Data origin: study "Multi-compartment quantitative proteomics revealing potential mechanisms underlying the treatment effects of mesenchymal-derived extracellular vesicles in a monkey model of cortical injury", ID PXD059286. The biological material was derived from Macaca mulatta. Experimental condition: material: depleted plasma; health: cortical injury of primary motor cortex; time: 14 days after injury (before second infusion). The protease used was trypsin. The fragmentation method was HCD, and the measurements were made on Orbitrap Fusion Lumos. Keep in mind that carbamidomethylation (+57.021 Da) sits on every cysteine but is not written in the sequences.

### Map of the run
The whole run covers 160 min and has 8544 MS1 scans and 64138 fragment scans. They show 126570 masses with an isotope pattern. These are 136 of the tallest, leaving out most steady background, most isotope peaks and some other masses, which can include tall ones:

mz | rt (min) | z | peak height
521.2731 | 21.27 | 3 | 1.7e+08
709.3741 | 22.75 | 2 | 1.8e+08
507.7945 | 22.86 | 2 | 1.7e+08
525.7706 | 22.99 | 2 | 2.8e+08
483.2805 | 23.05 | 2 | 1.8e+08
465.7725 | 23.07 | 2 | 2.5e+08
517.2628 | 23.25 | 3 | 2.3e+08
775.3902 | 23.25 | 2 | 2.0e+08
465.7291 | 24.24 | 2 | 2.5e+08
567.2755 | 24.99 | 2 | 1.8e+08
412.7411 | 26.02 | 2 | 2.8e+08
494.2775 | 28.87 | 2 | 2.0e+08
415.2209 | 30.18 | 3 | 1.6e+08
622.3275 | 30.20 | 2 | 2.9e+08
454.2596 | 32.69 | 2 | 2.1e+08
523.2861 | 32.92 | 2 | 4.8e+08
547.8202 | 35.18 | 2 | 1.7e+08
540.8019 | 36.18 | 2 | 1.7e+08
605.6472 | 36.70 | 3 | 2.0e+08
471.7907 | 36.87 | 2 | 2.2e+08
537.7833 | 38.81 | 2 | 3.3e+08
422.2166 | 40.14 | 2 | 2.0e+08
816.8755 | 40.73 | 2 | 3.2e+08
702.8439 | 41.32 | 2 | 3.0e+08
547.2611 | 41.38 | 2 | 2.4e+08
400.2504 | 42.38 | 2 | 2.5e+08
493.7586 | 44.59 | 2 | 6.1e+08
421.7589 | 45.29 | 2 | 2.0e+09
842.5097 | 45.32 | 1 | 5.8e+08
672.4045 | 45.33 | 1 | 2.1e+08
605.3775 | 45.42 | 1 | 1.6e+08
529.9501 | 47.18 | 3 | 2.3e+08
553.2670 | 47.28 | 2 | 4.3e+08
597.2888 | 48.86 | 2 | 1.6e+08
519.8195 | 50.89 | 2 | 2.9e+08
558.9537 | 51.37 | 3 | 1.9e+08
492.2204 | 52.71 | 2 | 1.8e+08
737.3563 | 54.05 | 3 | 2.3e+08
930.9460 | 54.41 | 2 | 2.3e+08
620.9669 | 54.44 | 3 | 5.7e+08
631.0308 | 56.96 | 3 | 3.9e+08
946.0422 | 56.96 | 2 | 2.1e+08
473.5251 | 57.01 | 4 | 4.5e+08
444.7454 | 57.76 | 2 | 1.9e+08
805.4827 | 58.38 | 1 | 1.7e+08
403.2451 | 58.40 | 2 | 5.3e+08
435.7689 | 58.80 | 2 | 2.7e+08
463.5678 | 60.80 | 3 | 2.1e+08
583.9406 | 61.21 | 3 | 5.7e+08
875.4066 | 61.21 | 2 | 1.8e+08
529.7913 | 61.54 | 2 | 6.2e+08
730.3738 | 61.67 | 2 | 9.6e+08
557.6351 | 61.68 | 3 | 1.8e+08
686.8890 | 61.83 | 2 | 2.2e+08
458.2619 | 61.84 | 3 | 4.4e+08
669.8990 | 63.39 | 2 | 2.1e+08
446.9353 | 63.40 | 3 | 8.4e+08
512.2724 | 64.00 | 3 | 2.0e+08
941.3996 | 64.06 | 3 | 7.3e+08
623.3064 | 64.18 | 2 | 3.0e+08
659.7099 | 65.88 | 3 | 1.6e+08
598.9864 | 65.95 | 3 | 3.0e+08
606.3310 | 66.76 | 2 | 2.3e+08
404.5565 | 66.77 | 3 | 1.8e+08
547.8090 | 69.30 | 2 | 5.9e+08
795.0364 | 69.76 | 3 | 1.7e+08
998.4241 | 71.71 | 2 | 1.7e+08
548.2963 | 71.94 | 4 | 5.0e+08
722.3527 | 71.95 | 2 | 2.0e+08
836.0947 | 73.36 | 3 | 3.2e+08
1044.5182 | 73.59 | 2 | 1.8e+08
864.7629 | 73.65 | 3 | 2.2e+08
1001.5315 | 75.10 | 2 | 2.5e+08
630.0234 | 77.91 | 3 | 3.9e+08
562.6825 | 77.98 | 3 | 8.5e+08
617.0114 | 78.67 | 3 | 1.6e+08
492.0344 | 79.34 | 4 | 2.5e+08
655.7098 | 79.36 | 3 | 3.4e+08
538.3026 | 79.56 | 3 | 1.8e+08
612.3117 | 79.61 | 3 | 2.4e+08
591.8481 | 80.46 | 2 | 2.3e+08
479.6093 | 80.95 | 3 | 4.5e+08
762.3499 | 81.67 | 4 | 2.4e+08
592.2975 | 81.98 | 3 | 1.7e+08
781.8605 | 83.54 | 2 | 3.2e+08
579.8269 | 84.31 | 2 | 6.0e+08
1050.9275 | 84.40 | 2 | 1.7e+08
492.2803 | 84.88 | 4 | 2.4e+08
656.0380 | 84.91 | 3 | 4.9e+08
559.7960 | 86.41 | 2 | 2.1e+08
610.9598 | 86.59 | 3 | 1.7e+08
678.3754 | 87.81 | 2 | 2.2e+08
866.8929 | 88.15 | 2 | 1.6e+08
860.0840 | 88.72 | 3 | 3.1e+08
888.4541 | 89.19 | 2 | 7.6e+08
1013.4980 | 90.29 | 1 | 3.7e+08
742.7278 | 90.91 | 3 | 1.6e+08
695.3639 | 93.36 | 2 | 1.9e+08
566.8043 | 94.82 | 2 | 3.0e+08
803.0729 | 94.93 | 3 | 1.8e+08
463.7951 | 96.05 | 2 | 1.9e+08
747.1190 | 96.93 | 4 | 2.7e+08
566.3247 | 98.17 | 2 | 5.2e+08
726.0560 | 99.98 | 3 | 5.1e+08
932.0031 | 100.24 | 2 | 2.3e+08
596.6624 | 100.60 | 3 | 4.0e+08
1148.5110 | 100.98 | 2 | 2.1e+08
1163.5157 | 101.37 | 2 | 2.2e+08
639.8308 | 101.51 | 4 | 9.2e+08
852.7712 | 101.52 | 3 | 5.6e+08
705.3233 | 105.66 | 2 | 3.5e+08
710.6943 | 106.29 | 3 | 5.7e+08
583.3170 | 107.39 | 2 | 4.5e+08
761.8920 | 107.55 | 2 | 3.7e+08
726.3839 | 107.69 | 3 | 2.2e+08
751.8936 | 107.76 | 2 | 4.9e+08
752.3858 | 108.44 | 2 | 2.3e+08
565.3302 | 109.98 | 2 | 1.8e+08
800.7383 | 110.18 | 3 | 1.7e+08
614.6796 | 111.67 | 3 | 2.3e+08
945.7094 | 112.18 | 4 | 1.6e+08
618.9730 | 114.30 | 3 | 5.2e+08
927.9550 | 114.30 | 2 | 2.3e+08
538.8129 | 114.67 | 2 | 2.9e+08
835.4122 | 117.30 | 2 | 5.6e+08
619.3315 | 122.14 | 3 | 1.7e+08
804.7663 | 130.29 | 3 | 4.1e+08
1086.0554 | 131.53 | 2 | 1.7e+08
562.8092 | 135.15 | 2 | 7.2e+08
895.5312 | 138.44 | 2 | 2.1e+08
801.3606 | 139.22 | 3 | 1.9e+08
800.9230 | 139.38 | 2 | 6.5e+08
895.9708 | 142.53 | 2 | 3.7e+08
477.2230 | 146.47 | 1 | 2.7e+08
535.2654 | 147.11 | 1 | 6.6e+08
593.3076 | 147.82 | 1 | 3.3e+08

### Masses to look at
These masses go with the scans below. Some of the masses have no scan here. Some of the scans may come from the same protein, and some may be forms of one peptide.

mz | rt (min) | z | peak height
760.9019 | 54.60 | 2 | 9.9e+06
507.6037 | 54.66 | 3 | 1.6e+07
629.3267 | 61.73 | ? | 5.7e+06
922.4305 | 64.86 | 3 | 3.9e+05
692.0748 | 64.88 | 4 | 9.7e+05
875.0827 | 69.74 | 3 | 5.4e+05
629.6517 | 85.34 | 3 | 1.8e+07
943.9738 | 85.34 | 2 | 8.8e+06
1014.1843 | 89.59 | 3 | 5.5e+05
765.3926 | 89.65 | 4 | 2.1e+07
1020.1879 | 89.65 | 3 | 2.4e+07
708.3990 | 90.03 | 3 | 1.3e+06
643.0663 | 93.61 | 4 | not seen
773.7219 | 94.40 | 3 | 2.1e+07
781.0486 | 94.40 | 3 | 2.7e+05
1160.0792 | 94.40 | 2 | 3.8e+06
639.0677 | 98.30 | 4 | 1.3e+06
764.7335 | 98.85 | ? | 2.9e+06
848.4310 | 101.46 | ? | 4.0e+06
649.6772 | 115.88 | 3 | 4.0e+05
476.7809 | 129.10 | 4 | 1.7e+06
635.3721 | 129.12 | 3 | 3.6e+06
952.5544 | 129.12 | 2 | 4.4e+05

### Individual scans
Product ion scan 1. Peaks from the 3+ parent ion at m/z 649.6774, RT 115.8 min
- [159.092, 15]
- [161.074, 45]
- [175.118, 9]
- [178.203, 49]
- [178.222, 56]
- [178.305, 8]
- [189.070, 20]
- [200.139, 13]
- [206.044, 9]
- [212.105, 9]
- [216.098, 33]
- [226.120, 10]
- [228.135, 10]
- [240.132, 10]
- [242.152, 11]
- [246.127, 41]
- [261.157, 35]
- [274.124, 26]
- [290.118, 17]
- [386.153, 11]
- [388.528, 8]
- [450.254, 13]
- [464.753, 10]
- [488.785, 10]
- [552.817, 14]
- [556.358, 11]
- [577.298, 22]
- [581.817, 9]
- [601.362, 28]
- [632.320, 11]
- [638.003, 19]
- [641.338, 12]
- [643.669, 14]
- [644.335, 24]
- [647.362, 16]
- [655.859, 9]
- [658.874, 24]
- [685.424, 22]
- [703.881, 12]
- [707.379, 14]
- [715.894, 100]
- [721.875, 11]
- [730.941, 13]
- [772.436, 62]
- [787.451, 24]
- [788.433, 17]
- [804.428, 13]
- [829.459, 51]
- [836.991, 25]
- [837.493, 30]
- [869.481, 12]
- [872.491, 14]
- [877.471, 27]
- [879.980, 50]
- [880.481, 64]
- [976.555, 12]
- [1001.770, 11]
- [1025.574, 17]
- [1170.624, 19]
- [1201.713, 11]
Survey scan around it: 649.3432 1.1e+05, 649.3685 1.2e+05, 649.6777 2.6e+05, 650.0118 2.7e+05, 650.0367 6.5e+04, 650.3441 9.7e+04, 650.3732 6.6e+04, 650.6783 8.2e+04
Possible sequences:
1. GMTNINDGLLRGISMLNK	strong
Peak annotations:
161.074 → a2
189.070 → b2
261.157 → y2
290.118 → b3
386.153 → b4-H2O
601.362 → y11 2+
643.669 → precursor-H2O 3+
658.874 → y12 2+
707.379 → y13-NH3 2+
715.894 → y13 2+
721.875 → b14 2+
772.436 → y14 2+
829.459 → y15 2+
879.980 → y16 2+
880.481 → y16 2+ isotope
1201.713 → y11

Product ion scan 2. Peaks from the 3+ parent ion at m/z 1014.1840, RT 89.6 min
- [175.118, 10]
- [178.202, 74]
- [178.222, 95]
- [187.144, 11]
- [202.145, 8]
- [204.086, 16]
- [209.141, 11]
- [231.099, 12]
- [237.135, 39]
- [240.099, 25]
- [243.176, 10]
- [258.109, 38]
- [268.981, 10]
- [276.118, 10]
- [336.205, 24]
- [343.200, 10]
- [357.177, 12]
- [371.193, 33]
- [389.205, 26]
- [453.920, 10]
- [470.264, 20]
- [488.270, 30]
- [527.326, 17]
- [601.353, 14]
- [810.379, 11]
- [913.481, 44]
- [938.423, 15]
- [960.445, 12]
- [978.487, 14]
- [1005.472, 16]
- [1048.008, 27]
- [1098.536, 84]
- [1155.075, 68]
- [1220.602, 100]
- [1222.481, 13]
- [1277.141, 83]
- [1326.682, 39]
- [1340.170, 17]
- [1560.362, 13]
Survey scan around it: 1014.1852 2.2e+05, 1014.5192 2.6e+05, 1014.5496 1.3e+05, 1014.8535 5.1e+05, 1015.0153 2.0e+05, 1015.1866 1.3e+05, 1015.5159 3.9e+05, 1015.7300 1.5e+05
Possible sequences:
1. STSIVIMLTD(-18.01)GDANVGESRPEKIQENVR	very weak
2. STSIVIMLTDGD(-18.01)ANVGESRPEKIQENVR	very weak
Peak annotations, taking the likeliest candidate:
175.118 → y1
258.109 → b3-H2O
276.118 → b3
371.193 → b4-H2O
389.205 → b4
470.264 → b5-H2O
488.270 → b5
601.353 → b6
913.481 → y16 2+
1048.008 → y19 2+
1098.536 → y20 2+
1155.075 → y21 2+
1220.602 → y22 2+
1277.141 → y23 2+
1326.682 → y24 2+

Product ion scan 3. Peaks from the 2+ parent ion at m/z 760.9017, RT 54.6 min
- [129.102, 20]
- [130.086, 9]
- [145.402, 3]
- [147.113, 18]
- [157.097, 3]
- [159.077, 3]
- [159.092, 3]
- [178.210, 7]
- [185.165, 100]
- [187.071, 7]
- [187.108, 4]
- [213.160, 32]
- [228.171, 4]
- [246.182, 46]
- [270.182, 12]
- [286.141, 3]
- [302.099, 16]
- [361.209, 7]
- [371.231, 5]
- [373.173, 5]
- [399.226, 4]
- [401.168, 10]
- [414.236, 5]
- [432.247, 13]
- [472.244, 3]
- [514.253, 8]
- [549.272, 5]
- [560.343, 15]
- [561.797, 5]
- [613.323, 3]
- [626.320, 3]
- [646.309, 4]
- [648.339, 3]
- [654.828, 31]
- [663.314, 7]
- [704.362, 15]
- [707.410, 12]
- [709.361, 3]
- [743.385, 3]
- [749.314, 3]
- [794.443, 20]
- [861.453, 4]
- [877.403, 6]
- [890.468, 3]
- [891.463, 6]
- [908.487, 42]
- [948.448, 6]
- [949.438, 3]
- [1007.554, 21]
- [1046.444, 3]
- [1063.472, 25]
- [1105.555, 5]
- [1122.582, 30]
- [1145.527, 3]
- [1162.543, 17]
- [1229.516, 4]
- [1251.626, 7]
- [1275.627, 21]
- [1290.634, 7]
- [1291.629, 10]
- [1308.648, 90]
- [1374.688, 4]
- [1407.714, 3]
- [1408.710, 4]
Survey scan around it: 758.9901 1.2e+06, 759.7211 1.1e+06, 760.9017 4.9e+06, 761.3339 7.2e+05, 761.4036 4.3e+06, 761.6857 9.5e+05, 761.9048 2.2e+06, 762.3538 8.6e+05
Possible sequences:
1. LVGEDVNSFKADVK	very strong
Peak annotations:
129.102 → y1-H2O
130.086 → y1-NH3
147.113 → y1
157.097 → int. VG
159.077 → int. GE-CO
185.165 → a2
187.071 → int. GE
213.160 → b2
228.171 → y2-H2O
246.182 → y2
270.182 → b3
286.141 → int. VGE
302.099 → int. GED
361.209 → y3
371.231 → a4
399.226 → b4
401.168 → int. VGED
414.236 → y4-H2O
432.247 → y4
514.253 → b5
560.343 → y5
561.797 → y10 2+
613.323 → b6
626.320 → y11 2+
646.309 → y12-NH3 2+
654.828 → y12 2+
704.362 → y13 2+
707.410 → y6
709.361 → b7-H2O
794.443 → y7
890.468 → y8-H2O
891.463 → y8-NH3
908.487 → y8
1007.554 → y9
1105.555 → y10-NH3
1122.582 → y10
1251.626 → y11
1275.627 → b12
1290.634 → y12-H2O
1291.629 → y12-NH3
1308.648 → y12
1374.688 → b13
1407.714 → y13
1408.710 → y13 isotope

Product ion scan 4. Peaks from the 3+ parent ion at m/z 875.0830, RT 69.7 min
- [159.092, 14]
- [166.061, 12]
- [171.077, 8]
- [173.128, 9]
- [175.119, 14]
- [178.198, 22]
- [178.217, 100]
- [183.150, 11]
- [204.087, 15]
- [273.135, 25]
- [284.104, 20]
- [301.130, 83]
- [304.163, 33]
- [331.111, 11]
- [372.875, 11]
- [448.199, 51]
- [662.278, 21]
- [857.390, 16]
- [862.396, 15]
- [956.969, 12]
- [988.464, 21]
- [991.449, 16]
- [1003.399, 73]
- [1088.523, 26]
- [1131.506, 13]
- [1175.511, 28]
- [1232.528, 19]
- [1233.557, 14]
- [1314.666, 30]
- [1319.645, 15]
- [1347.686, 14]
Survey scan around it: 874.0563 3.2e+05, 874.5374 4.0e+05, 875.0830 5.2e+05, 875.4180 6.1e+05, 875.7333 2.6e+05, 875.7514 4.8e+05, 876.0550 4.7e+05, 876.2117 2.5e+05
Possible sequences:
1. YHFVTPLTSM(+15.99)VVTKPEDNEDER	strong
Peak annotations:
175.119 → y1
273.135 → a2
301.130 → b2
304.163 → y2
448.199 → b3
662.278 → y5
988.464 → y17 2+
1003.399 → y8
1088.523 → y19 2+
1131.506 → y9
1232.528 → y10

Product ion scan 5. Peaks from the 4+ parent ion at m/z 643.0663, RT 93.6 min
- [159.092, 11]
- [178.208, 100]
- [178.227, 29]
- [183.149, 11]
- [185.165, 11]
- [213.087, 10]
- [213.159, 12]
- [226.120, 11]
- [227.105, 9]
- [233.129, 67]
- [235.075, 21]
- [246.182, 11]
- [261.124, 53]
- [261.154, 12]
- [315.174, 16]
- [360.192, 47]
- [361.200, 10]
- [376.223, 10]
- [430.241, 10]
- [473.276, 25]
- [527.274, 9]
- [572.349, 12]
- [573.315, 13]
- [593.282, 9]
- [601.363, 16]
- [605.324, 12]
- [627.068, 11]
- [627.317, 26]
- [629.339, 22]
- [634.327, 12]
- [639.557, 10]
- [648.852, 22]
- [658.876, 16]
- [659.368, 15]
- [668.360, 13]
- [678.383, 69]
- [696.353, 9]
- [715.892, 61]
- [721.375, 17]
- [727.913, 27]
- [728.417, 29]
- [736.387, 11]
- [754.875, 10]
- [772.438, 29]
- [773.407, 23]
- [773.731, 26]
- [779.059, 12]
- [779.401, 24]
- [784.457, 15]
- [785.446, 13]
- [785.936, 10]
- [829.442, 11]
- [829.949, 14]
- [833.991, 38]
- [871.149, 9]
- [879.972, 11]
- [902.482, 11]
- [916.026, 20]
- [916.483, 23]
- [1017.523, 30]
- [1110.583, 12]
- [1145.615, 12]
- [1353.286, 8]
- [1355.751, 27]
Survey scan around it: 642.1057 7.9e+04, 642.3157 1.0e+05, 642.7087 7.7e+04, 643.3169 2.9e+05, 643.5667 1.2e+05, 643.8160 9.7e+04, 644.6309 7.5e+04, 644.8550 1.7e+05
Relative to scan 1, this peptide measures about 622.23 Da heavier. Recurring here: that scan's y2, y11 2+, y12 2+, y13 2+, y14 2+, y15 2+ and y16 2+.
Possible sequences:
1. SM(+15.99)EDKGM(+15.99)TNINDGLLRGISMLNK	strong
Peak annotations:
235.075 → b2
261.154 → y2
601.363 → y11 2+
627.068 → precursor-CH4SO 4+
627.317 → precursor-CH4SO 4+ isotope
658.876 → y12 2+
715.892 → y13 2+
772.438 → y14 2+
779.059 → y21 3+
779.401 → y21 3+ isotope
829.442 → y15 2+
829.949 → y15 2+ isotope
879.972 → y16 2+

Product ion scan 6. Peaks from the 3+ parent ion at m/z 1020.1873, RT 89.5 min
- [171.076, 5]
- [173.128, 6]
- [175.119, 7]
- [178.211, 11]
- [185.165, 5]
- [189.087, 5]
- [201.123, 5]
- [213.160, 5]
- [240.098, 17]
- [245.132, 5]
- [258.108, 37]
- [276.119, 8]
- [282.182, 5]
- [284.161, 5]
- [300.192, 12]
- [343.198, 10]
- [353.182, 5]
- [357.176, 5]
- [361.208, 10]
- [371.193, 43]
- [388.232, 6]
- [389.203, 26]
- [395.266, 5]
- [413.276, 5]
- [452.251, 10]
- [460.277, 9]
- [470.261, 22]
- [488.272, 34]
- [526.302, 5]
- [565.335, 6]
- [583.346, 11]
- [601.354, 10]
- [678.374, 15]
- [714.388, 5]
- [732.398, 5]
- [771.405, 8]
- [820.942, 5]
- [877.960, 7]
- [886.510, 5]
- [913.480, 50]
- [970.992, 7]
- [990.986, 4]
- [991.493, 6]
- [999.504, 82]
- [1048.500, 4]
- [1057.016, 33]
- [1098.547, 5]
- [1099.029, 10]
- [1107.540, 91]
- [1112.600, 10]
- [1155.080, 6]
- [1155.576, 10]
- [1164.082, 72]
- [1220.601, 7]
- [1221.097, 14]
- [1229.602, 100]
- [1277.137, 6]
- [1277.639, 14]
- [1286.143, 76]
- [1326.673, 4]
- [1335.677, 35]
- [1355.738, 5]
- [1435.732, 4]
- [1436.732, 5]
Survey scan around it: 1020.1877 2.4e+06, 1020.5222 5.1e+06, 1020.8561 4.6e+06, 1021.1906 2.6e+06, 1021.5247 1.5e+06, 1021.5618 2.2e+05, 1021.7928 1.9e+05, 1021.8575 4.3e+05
Possible sequences:
1. STSIVIMLTDGDANVGESRPEKIQENVR	very strong
Peak annotations:
171.076 → b2-H2O
173.128 → int. SI-CO
175.119 → y1
185.165 → int. IV-CO
189.087 → b2
201.123 → int. SI
213.160 → int. IV
245.132 → int. IM
258.108 → b3-H2O
276.119 → b3
282.182 → int. SIV-H2O
300.192 → int. SIV
361.208 → a4
371.193 → b4-H2O
388.232 → y3
389.203 → b4
413.276 → int. SIVI
460.277 → a5
470.261 → b5-H2O
488.272 → b5
583.346 → b6-H2O
601.354 → b6
678.374 → y11 2+
714.388 → b7-H2O
732.398 → b7
771.405 → y13 2+
820.942 → y14 2+
877.960 → y15 2+
886.510 → y7
913.480 → y16 2+
970.992 → y17 2+
990.986 → y18-NH3 2+
991.493 → y18-NH3 2+ isotope
999.504 → y18 2+
1048.500 → y19-NH3 2+
1057.016 → y19 2+
1099.029 → y20-NH3 2+
1107.540 → y20 2+
1112.600 → y9
1155.080 → y21-H2O 2+
1155.576 → y21-NH3 2+
1164.082 → y21 2+
1220.601 → y22-H2O 2+
1221.097 → y22-NH3 2+
1229.602 → y22 2+
1277.137 → y23-H2O 2+
1277.639 → y23-NH3 2+
1286.143 → y23 2+
1326.673 → y24-H2O 2+
1335.677 → y24 2+
1355.738 → y11
1435.732 → y26 2+

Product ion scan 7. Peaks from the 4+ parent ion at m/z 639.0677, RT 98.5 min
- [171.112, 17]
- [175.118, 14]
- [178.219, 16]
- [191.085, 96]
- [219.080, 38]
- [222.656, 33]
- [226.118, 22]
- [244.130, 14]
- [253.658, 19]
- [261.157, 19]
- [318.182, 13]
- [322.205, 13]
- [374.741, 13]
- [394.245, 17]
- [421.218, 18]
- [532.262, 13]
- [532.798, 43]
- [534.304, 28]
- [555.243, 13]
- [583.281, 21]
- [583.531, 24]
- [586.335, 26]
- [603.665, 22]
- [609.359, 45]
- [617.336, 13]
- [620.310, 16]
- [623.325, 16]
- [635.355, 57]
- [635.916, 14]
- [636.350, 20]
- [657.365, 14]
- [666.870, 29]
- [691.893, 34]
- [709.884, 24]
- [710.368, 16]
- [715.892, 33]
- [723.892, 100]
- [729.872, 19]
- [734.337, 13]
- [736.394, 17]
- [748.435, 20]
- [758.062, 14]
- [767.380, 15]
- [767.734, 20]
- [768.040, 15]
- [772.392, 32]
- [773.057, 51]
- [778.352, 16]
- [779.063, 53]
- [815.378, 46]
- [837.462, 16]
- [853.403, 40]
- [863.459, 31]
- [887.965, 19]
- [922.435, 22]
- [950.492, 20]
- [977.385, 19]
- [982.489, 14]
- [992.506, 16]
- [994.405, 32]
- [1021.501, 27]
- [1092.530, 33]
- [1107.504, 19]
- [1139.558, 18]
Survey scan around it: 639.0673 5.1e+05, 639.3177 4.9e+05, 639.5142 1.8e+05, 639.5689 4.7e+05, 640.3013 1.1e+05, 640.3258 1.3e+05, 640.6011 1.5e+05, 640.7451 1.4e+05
Relative to scan 5, the neutral mass is about 15.99 Da lighter. Shared peaks include that scan's y2 and y21 3+. Moved by the same mass: scan 5's b2 to 219.080.
Possible sequences:
1. SMEDKGMTNINDGLLRGISM(+15.99)LNK	strong
Peak annotations:
191.085 → a2
219.080 → b2
244.130 → y2-NH3
261.157 → y2
609.359 → y11 2+
666.870 → y12 2+
691.893 → y13-CH4SO 2+
723.892 → y13 2+
779.063 → y21 3+
837.462 → y15 2+
887.965 → y16 2+
977.385 → b9-NH3
994.405 → b9

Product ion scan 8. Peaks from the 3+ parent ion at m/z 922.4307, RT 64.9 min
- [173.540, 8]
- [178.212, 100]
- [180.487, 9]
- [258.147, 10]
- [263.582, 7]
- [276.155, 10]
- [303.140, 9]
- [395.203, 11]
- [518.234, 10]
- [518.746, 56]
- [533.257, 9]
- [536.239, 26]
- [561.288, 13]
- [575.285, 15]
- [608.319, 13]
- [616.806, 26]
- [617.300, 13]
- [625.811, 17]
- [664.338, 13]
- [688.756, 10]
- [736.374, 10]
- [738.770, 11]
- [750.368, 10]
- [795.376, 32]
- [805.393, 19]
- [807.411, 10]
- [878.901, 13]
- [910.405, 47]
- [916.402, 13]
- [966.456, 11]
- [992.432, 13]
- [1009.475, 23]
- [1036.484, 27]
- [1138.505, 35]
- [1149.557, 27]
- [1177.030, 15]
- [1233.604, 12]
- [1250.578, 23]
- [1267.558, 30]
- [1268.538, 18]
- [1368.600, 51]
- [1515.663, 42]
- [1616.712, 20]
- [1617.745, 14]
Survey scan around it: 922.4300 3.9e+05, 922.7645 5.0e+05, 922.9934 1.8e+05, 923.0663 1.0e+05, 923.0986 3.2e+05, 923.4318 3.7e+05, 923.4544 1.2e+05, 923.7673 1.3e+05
Possible sequences:
1. ADVKGHGAANDLTFTEEVDMKEMEK	very strong
Peak annotations:
258.147 → a3
276.155 → y2
395.203 → b9-H2O 2+
518.234 → y4-H2O
518.746 → b11 2+
536.239 → y4
575.285 → b12 2+
608.319 → b6
616.806 → b13-H2O 2+
617.300 → b13-NH3 2+
625.811 → b13 2+
664.338 → y5
736.374 → b8
795.376 → y6
805.393 → b16-H2O 2+
807.411 → b9
878.901 → b17 2+
910.405 → y7
992.432 → y8-NH3
1009.475 → y8
1036.484 → b11
1138.505 → y9
1149.557 → b12
1233.604 → b13-NH3
1267.558 → y10
1368.600 → y11
1515.663 → y12
1616.712 → y13

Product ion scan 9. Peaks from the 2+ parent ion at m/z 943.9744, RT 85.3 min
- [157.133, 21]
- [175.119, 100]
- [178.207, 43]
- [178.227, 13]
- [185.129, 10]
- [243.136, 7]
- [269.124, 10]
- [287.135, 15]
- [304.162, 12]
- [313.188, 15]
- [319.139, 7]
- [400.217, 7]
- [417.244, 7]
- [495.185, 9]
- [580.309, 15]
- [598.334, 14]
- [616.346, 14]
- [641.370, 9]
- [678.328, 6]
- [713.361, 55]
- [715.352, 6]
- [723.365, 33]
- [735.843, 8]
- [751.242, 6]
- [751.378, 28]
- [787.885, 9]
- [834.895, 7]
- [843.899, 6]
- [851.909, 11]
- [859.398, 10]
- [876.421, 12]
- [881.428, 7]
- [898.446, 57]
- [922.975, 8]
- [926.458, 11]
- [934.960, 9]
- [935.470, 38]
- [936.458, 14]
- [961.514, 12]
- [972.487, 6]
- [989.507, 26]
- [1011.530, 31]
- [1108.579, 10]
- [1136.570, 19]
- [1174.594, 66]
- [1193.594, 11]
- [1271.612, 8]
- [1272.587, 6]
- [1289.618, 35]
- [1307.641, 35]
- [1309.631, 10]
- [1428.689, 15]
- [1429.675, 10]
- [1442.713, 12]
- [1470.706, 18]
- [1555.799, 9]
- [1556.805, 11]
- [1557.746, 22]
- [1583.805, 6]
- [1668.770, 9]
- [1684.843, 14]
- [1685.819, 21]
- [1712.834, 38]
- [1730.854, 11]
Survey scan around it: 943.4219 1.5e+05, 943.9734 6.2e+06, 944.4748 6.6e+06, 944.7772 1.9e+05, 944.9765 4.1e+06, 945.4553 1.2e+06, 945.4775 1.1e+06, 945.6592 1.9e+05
Possible sequences:
1. ALQERDYIFGNYIER	very strong
Peak annotations:
157.133 → a2
175.119 → y1
185.129 → b2
243.136 → int. IE
287.135 → y2-NH3
304.162 → y2
313.188 → b3
319.139 → int. FGN
400.217 → y3-NH3
417.244 → y3
580.309 → y4
598.334 → b5
713.361 → b6
723.365 → y11 2+
751.378 → y6
787.885 → y12 2+
851.909 → y13 2+
859.398 → b7-NH3
876.421 → b7
881.428 → y7-NH3
898.446 → y7
934.960 → precursor-H2O 2+
935.470 → precursor-NH3 2+
961.514 → a8
972.487 → b8-NH3
989.507 → b8
1011.530 → y8
1108.579 → a9
1136.570 → b9
1174.594 → y9
1193.594 → b10
1271.612 → y10-H2O
1272.587 → y10-NH3
1289.618 → y10
1307.641 → b11
1428.689 → y11-NH3
1442.713 → a12
1470.706 → b12
1555.799 → a13
1556.805 → a13 isotope
1557.746 → y12-NH3
1583.805 → b13
1684.843 → a14
1712.834 → b14

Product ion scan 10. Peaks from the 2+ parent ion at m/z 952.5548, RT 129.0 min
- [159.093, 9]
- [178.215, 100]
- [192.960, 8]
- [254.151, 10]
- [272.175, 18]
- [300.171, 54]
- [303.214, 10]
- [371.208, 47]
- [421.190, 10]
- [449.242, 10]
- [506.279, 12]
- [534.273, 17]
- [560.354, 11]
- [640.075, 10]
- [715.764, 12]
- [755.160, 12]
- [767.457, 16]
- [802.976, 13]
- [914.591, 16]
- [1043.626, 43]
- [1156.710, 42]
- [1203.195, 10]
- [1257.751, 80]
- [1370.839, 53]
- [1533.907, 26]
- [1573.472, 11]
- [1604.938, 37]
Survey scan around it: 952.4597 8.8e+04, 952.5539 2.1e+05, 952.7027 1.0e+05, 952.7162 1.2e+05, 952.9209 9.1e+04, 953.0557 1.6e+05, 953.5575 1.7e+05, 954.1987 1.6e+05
Possible sequences:
1. LWAYLTIEQLLEKRK	very strong
Peak annotations:
159.093 → immonium W
272.175 → a2
300.171 → b2
303.214 → y2
371.208 → b3
421.190 → int. WAY
449.242 → int. AYLT
506.279 → a4
534.273 → b4
560.354 → y4
767.457 → y12 2+
802.976 → y13 2+
914.591 → y7
1043.626 → y8
1156.710 → y9
1257.751 → y10
1370.839 → y11
1533.907 → y12
1604.938 → y13

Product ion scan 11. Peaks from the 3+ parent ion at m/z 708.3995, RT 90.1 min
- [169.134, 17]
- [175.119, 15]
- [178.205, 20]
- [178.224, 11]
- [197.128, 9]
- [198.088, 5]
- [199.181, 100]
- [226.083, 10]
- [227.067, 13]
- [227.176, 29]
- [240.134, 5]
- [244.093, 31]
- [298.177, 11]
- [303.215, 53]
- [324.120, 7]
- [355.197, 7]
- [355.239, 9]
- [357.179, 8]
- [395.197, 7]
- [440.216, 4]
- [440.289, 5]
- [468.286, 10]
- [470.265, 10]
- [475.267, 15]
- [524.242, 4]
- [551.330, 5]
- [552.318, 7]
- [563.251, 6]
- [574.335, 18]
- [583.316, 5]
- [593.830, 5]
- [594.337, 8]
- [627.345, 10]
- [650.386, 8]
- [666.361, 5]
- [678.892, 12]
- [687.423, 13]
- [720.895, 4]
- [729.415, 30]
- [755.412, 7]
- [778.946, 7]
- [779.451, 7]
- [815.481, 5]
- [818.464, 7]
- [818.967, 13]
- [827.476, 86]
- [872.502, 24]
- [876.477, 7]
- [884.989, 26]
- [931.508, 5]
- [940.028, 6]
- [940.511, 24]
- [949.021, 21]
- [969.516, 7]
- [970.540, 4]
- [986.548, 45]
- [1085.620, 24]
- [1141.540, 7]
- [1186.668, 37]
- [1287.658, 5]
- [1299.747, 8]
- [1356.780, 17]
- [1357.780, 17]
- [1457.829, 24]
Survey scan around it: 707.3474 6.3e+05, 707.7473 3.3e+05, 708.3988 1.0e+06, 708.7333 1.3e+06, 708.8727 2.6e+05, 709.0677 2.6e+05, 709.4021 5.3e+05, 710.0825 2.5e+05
Possible sequences:
1. LIQDPVTGLTVNGQIVGDKR	very strong
Peak annotations:
169.134 → int. PV-CO
175.119 → y1
197.128 → int. PV
199.181 → a2
227.176 → b2
244.093 → int. QD
298.177 → int. PVT
303.215 → y2
355.239 → b3
357.179 → int. IQD
440.216 → int. QDPV
468.286 → int. PVTGL
470.265 → b4
475.267 → y4
574.335 → y5
593.830 → y11 2+
650.386 → y12 2+
678.892 → y13 2+
687.423 → y6
720.895 → y14-NH3 2+
729.415 → y14 2+
778.946 → y15 2+
779.451 → y15 2+ isotope
815.481 → y7
818.464 → y16-H2O 2+
818.967 → y16-NH3 2+
827.476 → y16 2+
872.502 → y8
876.477 → y17-NH3 2+
884.989 → y17 2+
940.511 → y18-NH3 2+
949.021 → y18 2+
969.516 → y9-NH3
986.548 → y9
1085.620 → y10
1186.668 → y11
1299.747 → y12
1356.780 → y13
1357.780 → y13 isotope
1457.829 → y14

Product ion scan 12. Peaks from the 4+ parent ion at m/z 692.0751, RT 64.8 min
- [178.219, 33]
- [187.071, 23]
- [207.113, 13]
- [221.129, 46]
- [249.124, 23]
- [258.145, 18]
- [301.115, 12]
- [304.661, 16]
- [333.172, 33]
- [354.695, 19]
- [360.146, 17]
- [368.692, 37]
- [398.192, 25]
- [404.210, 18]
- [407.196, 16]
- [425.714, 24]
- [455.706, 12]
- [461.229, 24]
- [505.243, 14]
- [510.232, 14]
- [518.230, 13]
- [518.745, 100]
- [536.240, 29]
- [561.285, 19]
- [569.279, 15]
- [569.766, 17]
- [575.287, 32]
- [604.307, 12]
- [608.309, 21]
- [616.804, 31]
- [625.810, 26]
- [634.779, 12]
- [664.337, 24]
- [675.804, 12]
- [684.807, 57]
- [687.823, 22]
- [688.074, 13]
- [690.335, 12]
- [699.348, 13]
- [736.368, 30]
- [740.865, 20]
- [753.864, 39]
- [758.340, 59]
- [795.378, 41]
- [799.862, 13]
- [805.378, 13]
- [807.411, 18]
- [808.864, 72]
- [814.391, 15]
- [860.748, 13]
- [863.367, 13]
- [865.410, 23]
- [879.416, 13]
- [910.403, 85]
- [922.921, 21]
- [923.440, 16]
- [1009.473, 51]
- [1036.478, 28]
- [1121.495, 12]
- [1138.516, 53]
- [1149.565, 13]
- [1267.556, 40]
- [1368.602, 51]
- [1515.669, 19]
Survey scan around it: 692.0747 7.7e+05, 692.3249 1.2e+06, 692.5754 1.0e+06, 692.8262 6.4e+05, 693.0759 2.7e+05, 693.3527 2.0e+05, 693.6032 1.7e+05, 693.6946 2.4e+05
Same neutral mass as scan 8, at another charge and at about the same time. The peaks in common include scan 8's y5, y6, y7, y8, y9, y10, y11 and y12.
Possible sequences:
1. ADVKGHGAANDLTFTEEVDMKEMEK	very strong
Peak annotations:
187.071 → b2
221.129 → int. TF-CO
249.124 → int. TF
258.145 → a3
301.115 → int. AND
304.661 → b6 2+
333.172 → b7 2+
368.692 → b8 2+
398.192 → y6 2+
404.210 → b9 2+
407.196 → y3
455.706 → y7 2+
461.229 → b10 2+
505.243 → y8 2+
510.232 → b11-NH3 2+
518.230 → y4-H2O
518.745 → b11 2+
536.240 → y4
569.766 → y9 2+
575.287 → b12 2+
608.309 → b6
616.804 → b13-H2O 2+
625.810 → b13 2+
664.337 → y5
675.804 → y11-H2O 2+
684.807 → y11 2+
687.823 → precursor-NH3 4+
688.074 → precursor-NH3 4+ isotope
690.335 → b14-H2O 2+
699.348 → b14 2+
736.368 → b8
740.865 → b15-H2O 2+
758.340 → y12 2+
795.378 → y6
799.862 → y13-H2O 2+
805.378 → b16-H2O 2+
807.411 → b9
808.864 → y13 2+
814.391 → b16 2+
865.410 → y14 2+
910.403 → y7
922.921 → y15 2+
1009.473 → y8
1036.478 → b11
1121.495 → y9-NH3
1138.516 → y9
1149.565 → b12
1267.556 → y10
1368.602 → y11
1515.669 → y12

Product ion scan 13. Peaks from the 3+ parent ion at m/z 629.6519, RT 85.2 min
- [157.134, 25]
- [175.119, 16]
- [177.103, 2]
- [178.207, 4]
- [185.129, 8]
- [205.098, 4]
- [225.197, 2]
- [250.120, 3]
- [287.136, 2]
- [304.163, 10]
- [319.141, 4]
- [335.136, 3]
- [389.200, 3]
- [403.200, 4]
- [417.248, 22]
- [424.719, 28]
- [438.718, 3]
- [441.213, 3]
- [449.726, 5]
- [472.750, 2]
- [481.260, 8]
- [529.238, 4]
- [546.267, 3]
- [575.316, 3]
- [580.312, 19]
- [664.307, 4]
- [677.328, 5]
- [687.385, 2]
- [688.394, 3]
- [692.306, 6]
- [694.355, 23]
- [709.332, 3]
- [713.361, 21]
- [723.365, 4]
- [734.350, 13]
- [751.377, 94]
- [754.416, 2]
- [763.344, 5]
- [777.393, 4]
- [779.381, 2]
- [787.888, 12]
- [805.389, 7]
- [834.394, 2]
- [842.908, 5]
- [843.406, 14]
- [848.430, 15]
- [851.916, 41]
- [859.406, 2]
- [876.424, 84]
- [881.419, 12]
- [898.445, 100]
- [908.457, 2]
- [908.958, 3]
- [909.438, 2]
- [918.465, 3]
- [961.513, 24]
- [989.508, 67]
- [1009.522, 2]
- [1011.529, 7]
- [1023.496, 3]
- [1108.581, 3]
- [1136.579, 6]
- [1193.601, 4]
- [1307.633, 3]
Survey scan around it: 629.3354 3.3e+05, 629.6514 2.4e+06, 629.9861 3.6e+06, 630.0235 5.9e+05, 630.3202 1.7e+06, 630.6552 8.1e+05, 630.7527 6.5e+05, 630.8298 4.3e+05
Same neutral mass as scan 9, in a different charge state and at about the same time. The peaks in common include scan 9's y3, y4, y6, y7, y8, y11 2+, y12 2+ and y13 2+.
Possible sequences:
1. ALQERDYIFGNYIER	very strong
Peak annotations:
157.134 → a2
175.119 → y1
177.103 → int. FG-CO
185.129 → b2
205.098 → int. FG
287.136 → y2-NH3
304.163 → y2
319.141 → int. FGN
335.136 → int. GNY
417.248 → y3
438.718 → b7 2+
441.213 → y7-NH3 2+
449.726 → y7 2+
529.238 → int. QERD
580.312 → y4
677.328 → y5-NH3
694.355 → y5
713.361 → b6
723.365 → y11 2+
734.350 → y6-NH3
751.377 → y6
779.381 → y12-NH3 2+
787.888 → y12 2+
842.908 → y13-H2O 2+
843.406 → y13-NH3 2+
848.430 → a7
851.916 → y13 2+
876.424 → b7
881.419 → y7-NH3
898.445 → y7
908.457 → y14 2+
908.958 → y14 2+ isotope
961.513 → a8
989.508 → b8
1011.529 → y8
1108.581 → a9
1136.579 → b9
1193.601 → b10
1307.633 → b11

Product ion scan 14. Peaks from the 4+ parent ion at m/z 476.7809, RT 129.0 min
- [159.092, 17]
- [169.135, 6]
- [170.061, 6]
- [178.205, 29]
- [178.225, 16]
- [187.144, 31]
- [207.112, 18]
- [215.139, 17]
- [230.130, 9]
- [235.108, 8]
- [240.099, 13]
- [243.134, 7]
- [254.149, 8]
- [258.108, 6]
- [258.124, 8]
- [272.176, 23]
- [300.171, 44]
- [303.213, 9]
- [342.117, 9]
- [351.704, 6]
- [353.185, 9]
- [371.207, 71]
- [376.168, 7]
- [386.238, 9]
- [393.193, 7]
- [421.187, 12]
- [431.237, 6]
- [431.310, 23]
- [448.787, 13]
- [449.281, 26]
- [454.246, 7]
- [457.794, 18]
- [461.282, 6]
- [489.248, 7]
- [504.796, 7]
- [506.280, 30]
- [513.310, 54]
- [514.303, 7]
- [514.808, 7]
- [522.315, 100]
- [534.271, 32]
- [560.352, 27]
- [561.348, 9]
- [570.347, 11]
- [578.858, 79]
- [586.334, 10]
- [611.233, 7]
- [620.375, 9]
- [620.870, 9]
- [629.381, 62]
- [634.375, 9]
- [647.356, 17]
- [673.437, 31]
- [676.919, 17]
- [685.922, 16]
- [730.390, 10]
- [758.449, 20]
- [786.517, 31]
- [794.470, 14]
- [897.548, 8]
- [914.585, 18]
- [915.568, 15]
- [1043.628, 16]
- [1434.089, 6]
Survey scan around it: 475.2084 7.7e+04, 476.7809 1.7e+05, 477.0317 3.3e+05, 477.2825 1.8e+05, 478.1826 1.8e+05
Same neutral mass as scan 10, at another charge and at about the same time. The peaks in common include that scan's b2, b3, b4, y2, y4, y7 and y8.
Possible sequences:
1. LWAYLTIEQLLEKRK	very strong
Peak annotations:
159.092 → immonium W
187.144 → int. LT-CO
207.112 → int. AY-CO
215.139 → int. LT
230.130 → int. WA-CO
235.108 → int. AY
240.099 → int. EQ-H2O
243.134 → int. IE
258.108 → int. EQ
258.124 → int. WA
272.176 → a2
300.171 → b2
303.213 → y2
371.207 → b3
386.238 → y9 3+
421.187 → int. WAY
431.310 → y3
448.787 → y7-H2O 2+
449.281 → y7-NH3 2+
457.794 → y7 2+
506.280 → a4
513.310 → y8-H2O 2+
522.315 → y8 2+
534.271 → b4
560.352 → y4
570.347 → y9-NH3 2+
578.858 → y9 2+
620.375 → y10-H2O 2+
620.870 → y10-NH3 2+
629.381 → y10 2+
647.356 → b5
673.437 → y5
676.919 → y11-H2O 2+
685.922 → y11 2+
730.390 → b6-H2O
758.449 → y12-H2O 2+
786.517 → y6
897.548 → y7-NH3
914.585 → y7
1043.628 → y8

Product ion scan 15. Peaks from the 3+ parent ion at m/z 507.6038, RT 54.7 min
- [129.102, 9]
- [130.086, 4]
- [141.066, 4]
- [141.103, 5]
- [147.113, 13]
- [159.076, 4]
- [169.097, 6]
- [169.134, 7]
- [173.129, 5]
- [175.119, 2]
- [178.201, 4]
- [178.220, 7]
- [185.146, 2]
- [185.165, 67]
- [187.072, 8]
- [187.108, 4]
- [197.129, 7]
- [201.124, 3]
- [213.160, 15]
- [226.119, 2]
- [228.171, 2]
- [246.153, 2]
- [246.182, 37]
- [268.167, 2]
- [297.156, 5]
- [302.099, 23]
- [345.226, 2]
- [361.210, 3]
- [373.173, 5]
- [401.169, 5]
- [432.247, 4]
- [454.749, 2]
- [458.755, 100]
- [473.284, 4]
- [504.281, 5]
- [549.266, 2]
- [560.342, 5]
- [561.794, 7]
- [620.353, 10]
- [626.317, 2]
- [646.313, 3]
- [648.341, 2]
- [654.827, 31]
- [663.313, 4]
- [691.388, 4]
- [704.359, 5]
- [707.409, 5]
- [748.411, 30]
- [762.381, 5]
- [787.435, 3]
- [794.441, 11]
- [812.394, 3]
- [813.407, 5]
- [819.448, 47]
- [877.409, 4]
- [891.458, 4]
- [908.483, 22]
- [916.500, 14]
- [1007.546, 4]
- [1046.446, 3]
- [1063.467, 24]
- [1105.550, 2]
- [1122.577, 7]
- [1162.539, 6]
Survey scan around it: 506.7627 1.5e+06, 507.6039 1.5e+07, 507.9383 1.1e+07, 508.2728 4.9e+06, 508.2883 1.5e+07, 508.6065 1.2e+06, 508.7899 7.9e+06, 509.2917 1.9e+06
Same neutral mass as scan 3, in a different charge state and at about the same time. Recurring here: scan 3's y7, y8, y9, y10, y10 2+, y11 2+, y12 2+ and y13 2+.
Possible sequences:
1. LVGEDVNSFKADVK	very strong
Peak annotations:
129.102 → y1-H2O
130.086 → y1-NH3
147.113 → y1
185.165 → a2
213.160 → b2
228.171 → y2-H2O
246.182 → y2
302.099 → int. GED
361.210 → y3
401.169 → int. VGED
432.247 → y4
454.749 → y8 2+
504.281 → y9 2+
560.342 → y5
561.794 → y10 2+
626.317 → y11 2+
646.313 → y12-NH3 2+
654.827 → y12 2+
704.359 → y13 2+
707.409 → y6
794.441 → y7
891.458 → y8-NH3
908.483 → y8
1007.546 → y9
1105.550 → y10-NH3
1122.577 → y10

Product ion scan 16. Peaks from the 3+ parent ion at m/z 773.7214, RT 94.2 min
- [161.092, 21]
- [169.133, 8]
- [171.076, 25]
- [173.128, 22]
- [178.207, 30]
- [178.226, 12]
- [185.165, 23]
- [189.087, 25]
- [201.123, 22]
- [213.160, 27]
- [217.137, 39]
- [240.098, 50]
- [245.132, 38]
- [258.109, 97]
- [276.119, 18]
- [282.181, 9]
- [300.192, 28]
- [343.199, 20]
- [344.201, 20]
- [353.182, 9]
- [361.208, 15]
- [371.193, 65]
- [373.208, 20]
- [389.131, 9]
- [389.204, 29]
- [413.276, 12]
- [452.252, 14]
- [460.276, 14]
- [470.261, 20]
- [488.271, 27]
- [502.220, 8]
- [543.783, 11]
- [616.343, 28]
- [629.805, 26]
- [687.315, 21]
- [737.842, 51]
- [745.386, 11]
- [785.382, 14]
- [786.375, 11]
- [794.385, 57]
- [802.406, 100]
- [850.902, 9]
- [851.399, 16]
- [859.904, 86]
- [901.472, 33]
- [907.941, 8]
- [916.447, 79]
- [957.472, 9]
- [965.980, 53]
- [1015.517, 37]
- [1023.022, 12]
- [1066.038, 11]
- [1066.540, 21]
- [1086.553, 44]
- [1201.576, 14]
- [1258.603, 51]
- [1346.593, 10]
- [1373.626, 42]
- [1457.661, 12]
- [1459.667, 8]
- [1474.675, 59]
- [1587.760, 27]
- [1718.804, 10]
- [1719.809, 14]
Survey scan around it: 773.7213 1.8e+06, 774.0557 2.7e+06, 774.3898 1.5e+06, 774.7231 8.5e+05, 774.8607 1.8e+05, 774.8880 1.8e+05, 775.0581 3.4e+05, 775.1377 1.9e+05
Compared with scan 6, the neutral mass is about 739.40 Da lighter. Shared peaks include that scan's b2, b3, b4 and b5. Shifted by that mass, divided by the ion's charge: scan 6's y9 to 373.208 (y3 here), y11 to 616.343 (y5 here), y16 2+ to 543.783 (y10 2+ here), y18 2+ to 629.805 (y12 2+ here), y19 2+ to 687.315 (y13 2+ here).
Possible sequences:
1. STSIVIMLTDGDANVGESRPEK	very strong
Peak annotations:
161.092 → a2
171.076 → b2-H2O
173.128 → int. SI-CO
185.165 → int. IV-CO
189.087 → b2
201.123 → int. SI
213.160 → int. IV
217.137 → int. IM-CO
245.132 → int. IM
258.109 → b3-H2O
276.119 → b3
282.181 → int. SIV-H2O
300.192 → int. SIV
344.201 → int. VIM
361.208 → a4
371.193 → b4-H2O
373.208 → y3
389.131 → int. TDGD
389.204 → b4
413.276 → int. SIVI
460.276 → a5
470.261 → b5-H2O
488.271 → b5
543.783 → y10 2+
616.343 → y5
629.805 → y12 2+
687.315 → y13 2+
737.842 → y14 2+
745.386 → y6
785.382 → y7-NH3
794.385 → y15 2+
802.406 → y7
850.902 → y16-H2O 2+
851.399 → y16-H2O 2+ isotope
859.904 → y16 2+
901.472 → y8
907.941 → y17-NH3 2+
916.447 → y17 2+
957.472 → y18-NH3 2+
965.980 → y18 2+
1015.517 → y9
1066.038 → y20 2+
1066.540 → y20 2+ isotope
1086.553 → y10
1201.576 → y11
1258.603 → y12
1373.626 → y13
1457.661 → y14-NH3
1474.675 → y14
1587.760 → y15
1718.804 → y16
1719.809 → y16 isotope

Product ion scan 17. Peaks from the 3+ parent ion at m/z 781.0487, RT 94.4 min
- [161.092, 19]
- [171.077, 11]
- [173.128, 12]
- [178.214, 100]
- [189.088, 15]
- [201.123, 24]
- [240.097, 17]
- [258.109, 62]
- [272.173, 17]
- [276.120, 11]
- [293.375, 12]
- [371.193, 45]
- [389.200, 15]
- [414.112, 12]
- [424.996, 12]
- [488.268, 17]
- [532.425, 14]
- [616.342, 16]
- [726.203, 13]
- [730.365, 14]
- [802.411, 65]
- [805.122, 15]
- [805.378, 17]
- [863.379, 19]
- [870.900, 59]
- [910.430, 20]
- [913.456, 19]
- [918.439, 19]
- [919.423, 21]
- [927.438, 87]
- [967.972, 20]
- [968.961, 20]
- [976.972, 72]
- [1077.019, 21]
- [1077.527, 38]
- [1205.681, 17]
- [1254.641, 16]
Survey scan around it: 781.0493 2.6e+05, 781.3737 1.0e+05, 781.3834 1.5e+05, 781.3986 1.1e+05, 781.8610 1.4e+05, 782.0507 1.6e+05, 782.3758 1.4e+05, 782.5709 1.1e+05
Possible sequences:
1. STSIVIMLTDGDANVGESRPEK + a sodium ion in place of a proton (+21.982 Da) (site open)	weak
Peak annotations:
161.092 → a2
171.077 → b2-H2O
173.128 → int. SI-CO
189.088 → b2
201.123 → int. SI
258.109 → b3-H2O
276.120 → b3
371.193 → b4-H2O
389.200 → b4
488.268 → b5
616.342 → y5
802.411 → y7
805.378 → y15 2+
870.900 → y16 2+
918.439 → y17-H2O 2+
927.438 → y17 2+
967.972 → y18-H2O 2+
976.972 → y18 2+
1077.019 → y20 2+
1077.527 → y20 2+ isotope

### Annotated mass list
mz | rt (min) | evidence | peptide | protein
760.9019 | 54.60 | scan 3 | LVGEDVNSFKADVK | ITIH3
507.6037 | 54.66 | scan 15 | LVGEDVNSFKADVK | ITIH3
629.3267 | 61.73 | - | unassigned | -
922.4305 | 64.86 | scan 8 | ADVKGHGAANDLTFTEEVDMKEMEK | ITIH3
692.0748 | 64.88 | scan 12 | ADVKGHGAANDLTFTEEVDMKEMEK | ITIH3
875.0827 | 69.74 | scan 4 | YHFVTPLTSM(+15.99)VVTKPEDNEDER | ITIH3
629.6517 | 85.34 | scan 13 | ALQERDYIFGNYIER | ITIH3
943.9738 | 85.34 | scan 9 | ALQERDYIFGNYIER | ITIH3
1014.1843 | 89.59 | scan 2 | STSIVIMLTD(-18.01)GDANVGESRPEKIQENVR (only a guess) | ITIH3, if the peptide is right
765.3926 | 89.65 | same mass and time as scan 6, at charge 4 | STSIVIMLTDGDANVGESRPEKIQENVR | ITIH3
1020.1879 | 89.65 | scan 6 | STSIVIMLTDGDANVGESRPEKIQENVR | ITIH3
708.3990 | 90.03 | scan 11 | LIQDPVTGLTVNGQIVGDKR | ITIH3
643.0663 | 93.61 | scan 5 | SM(+15.99)EDKGM(+15.99)TNINDGLLRGISMLNK | ITIH3
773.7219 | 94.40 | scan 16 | STSIVIMLTDGDANVGESRPEK | ITIH3
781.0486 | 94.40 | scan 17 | STSIVIMLTDGDANVGESRPEK and a sodium ion in place of a proton (+21.982 Da), position not fixed by the fragments (only a guess) | ITIH3, if the peptide is right
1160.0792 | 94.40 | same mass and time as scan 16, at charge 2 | STSIVIMLTDGDANVGESRPEK | ITIH3
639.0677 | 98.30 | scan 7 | SMEDKGMTNINDGLLRGISM(+15.99)LNK | ITIH3
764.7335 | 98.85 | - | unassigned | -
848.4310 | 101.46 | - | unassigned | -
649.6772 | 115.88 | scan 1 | GMTNINDGLLRGISMLNK | ITIH3
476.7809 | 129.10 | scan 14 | LWAYLTIEQLLEKRK | ITIH3
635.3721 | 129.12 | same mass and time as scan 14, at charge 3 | LWAYLTIEQLLEKRK | ITIH3
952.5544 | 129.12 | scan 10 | LWAYLTIEQLLEKRK | ITIH3

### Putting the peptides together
- Scans 1, 3, 4, 5, 6, 7, 8, 9, 10, 11, 12, 13, 14, 15 and 16: 10 peptides of Inter-alpha-trypsin inhibitor heavy chain H3 (ITIH3, F7GAT4). These scans cover residues 353-375, 386-413, 507-571, 592-613 and 679-698 of its 891 residues. Scans 2 and 17 may belong here too.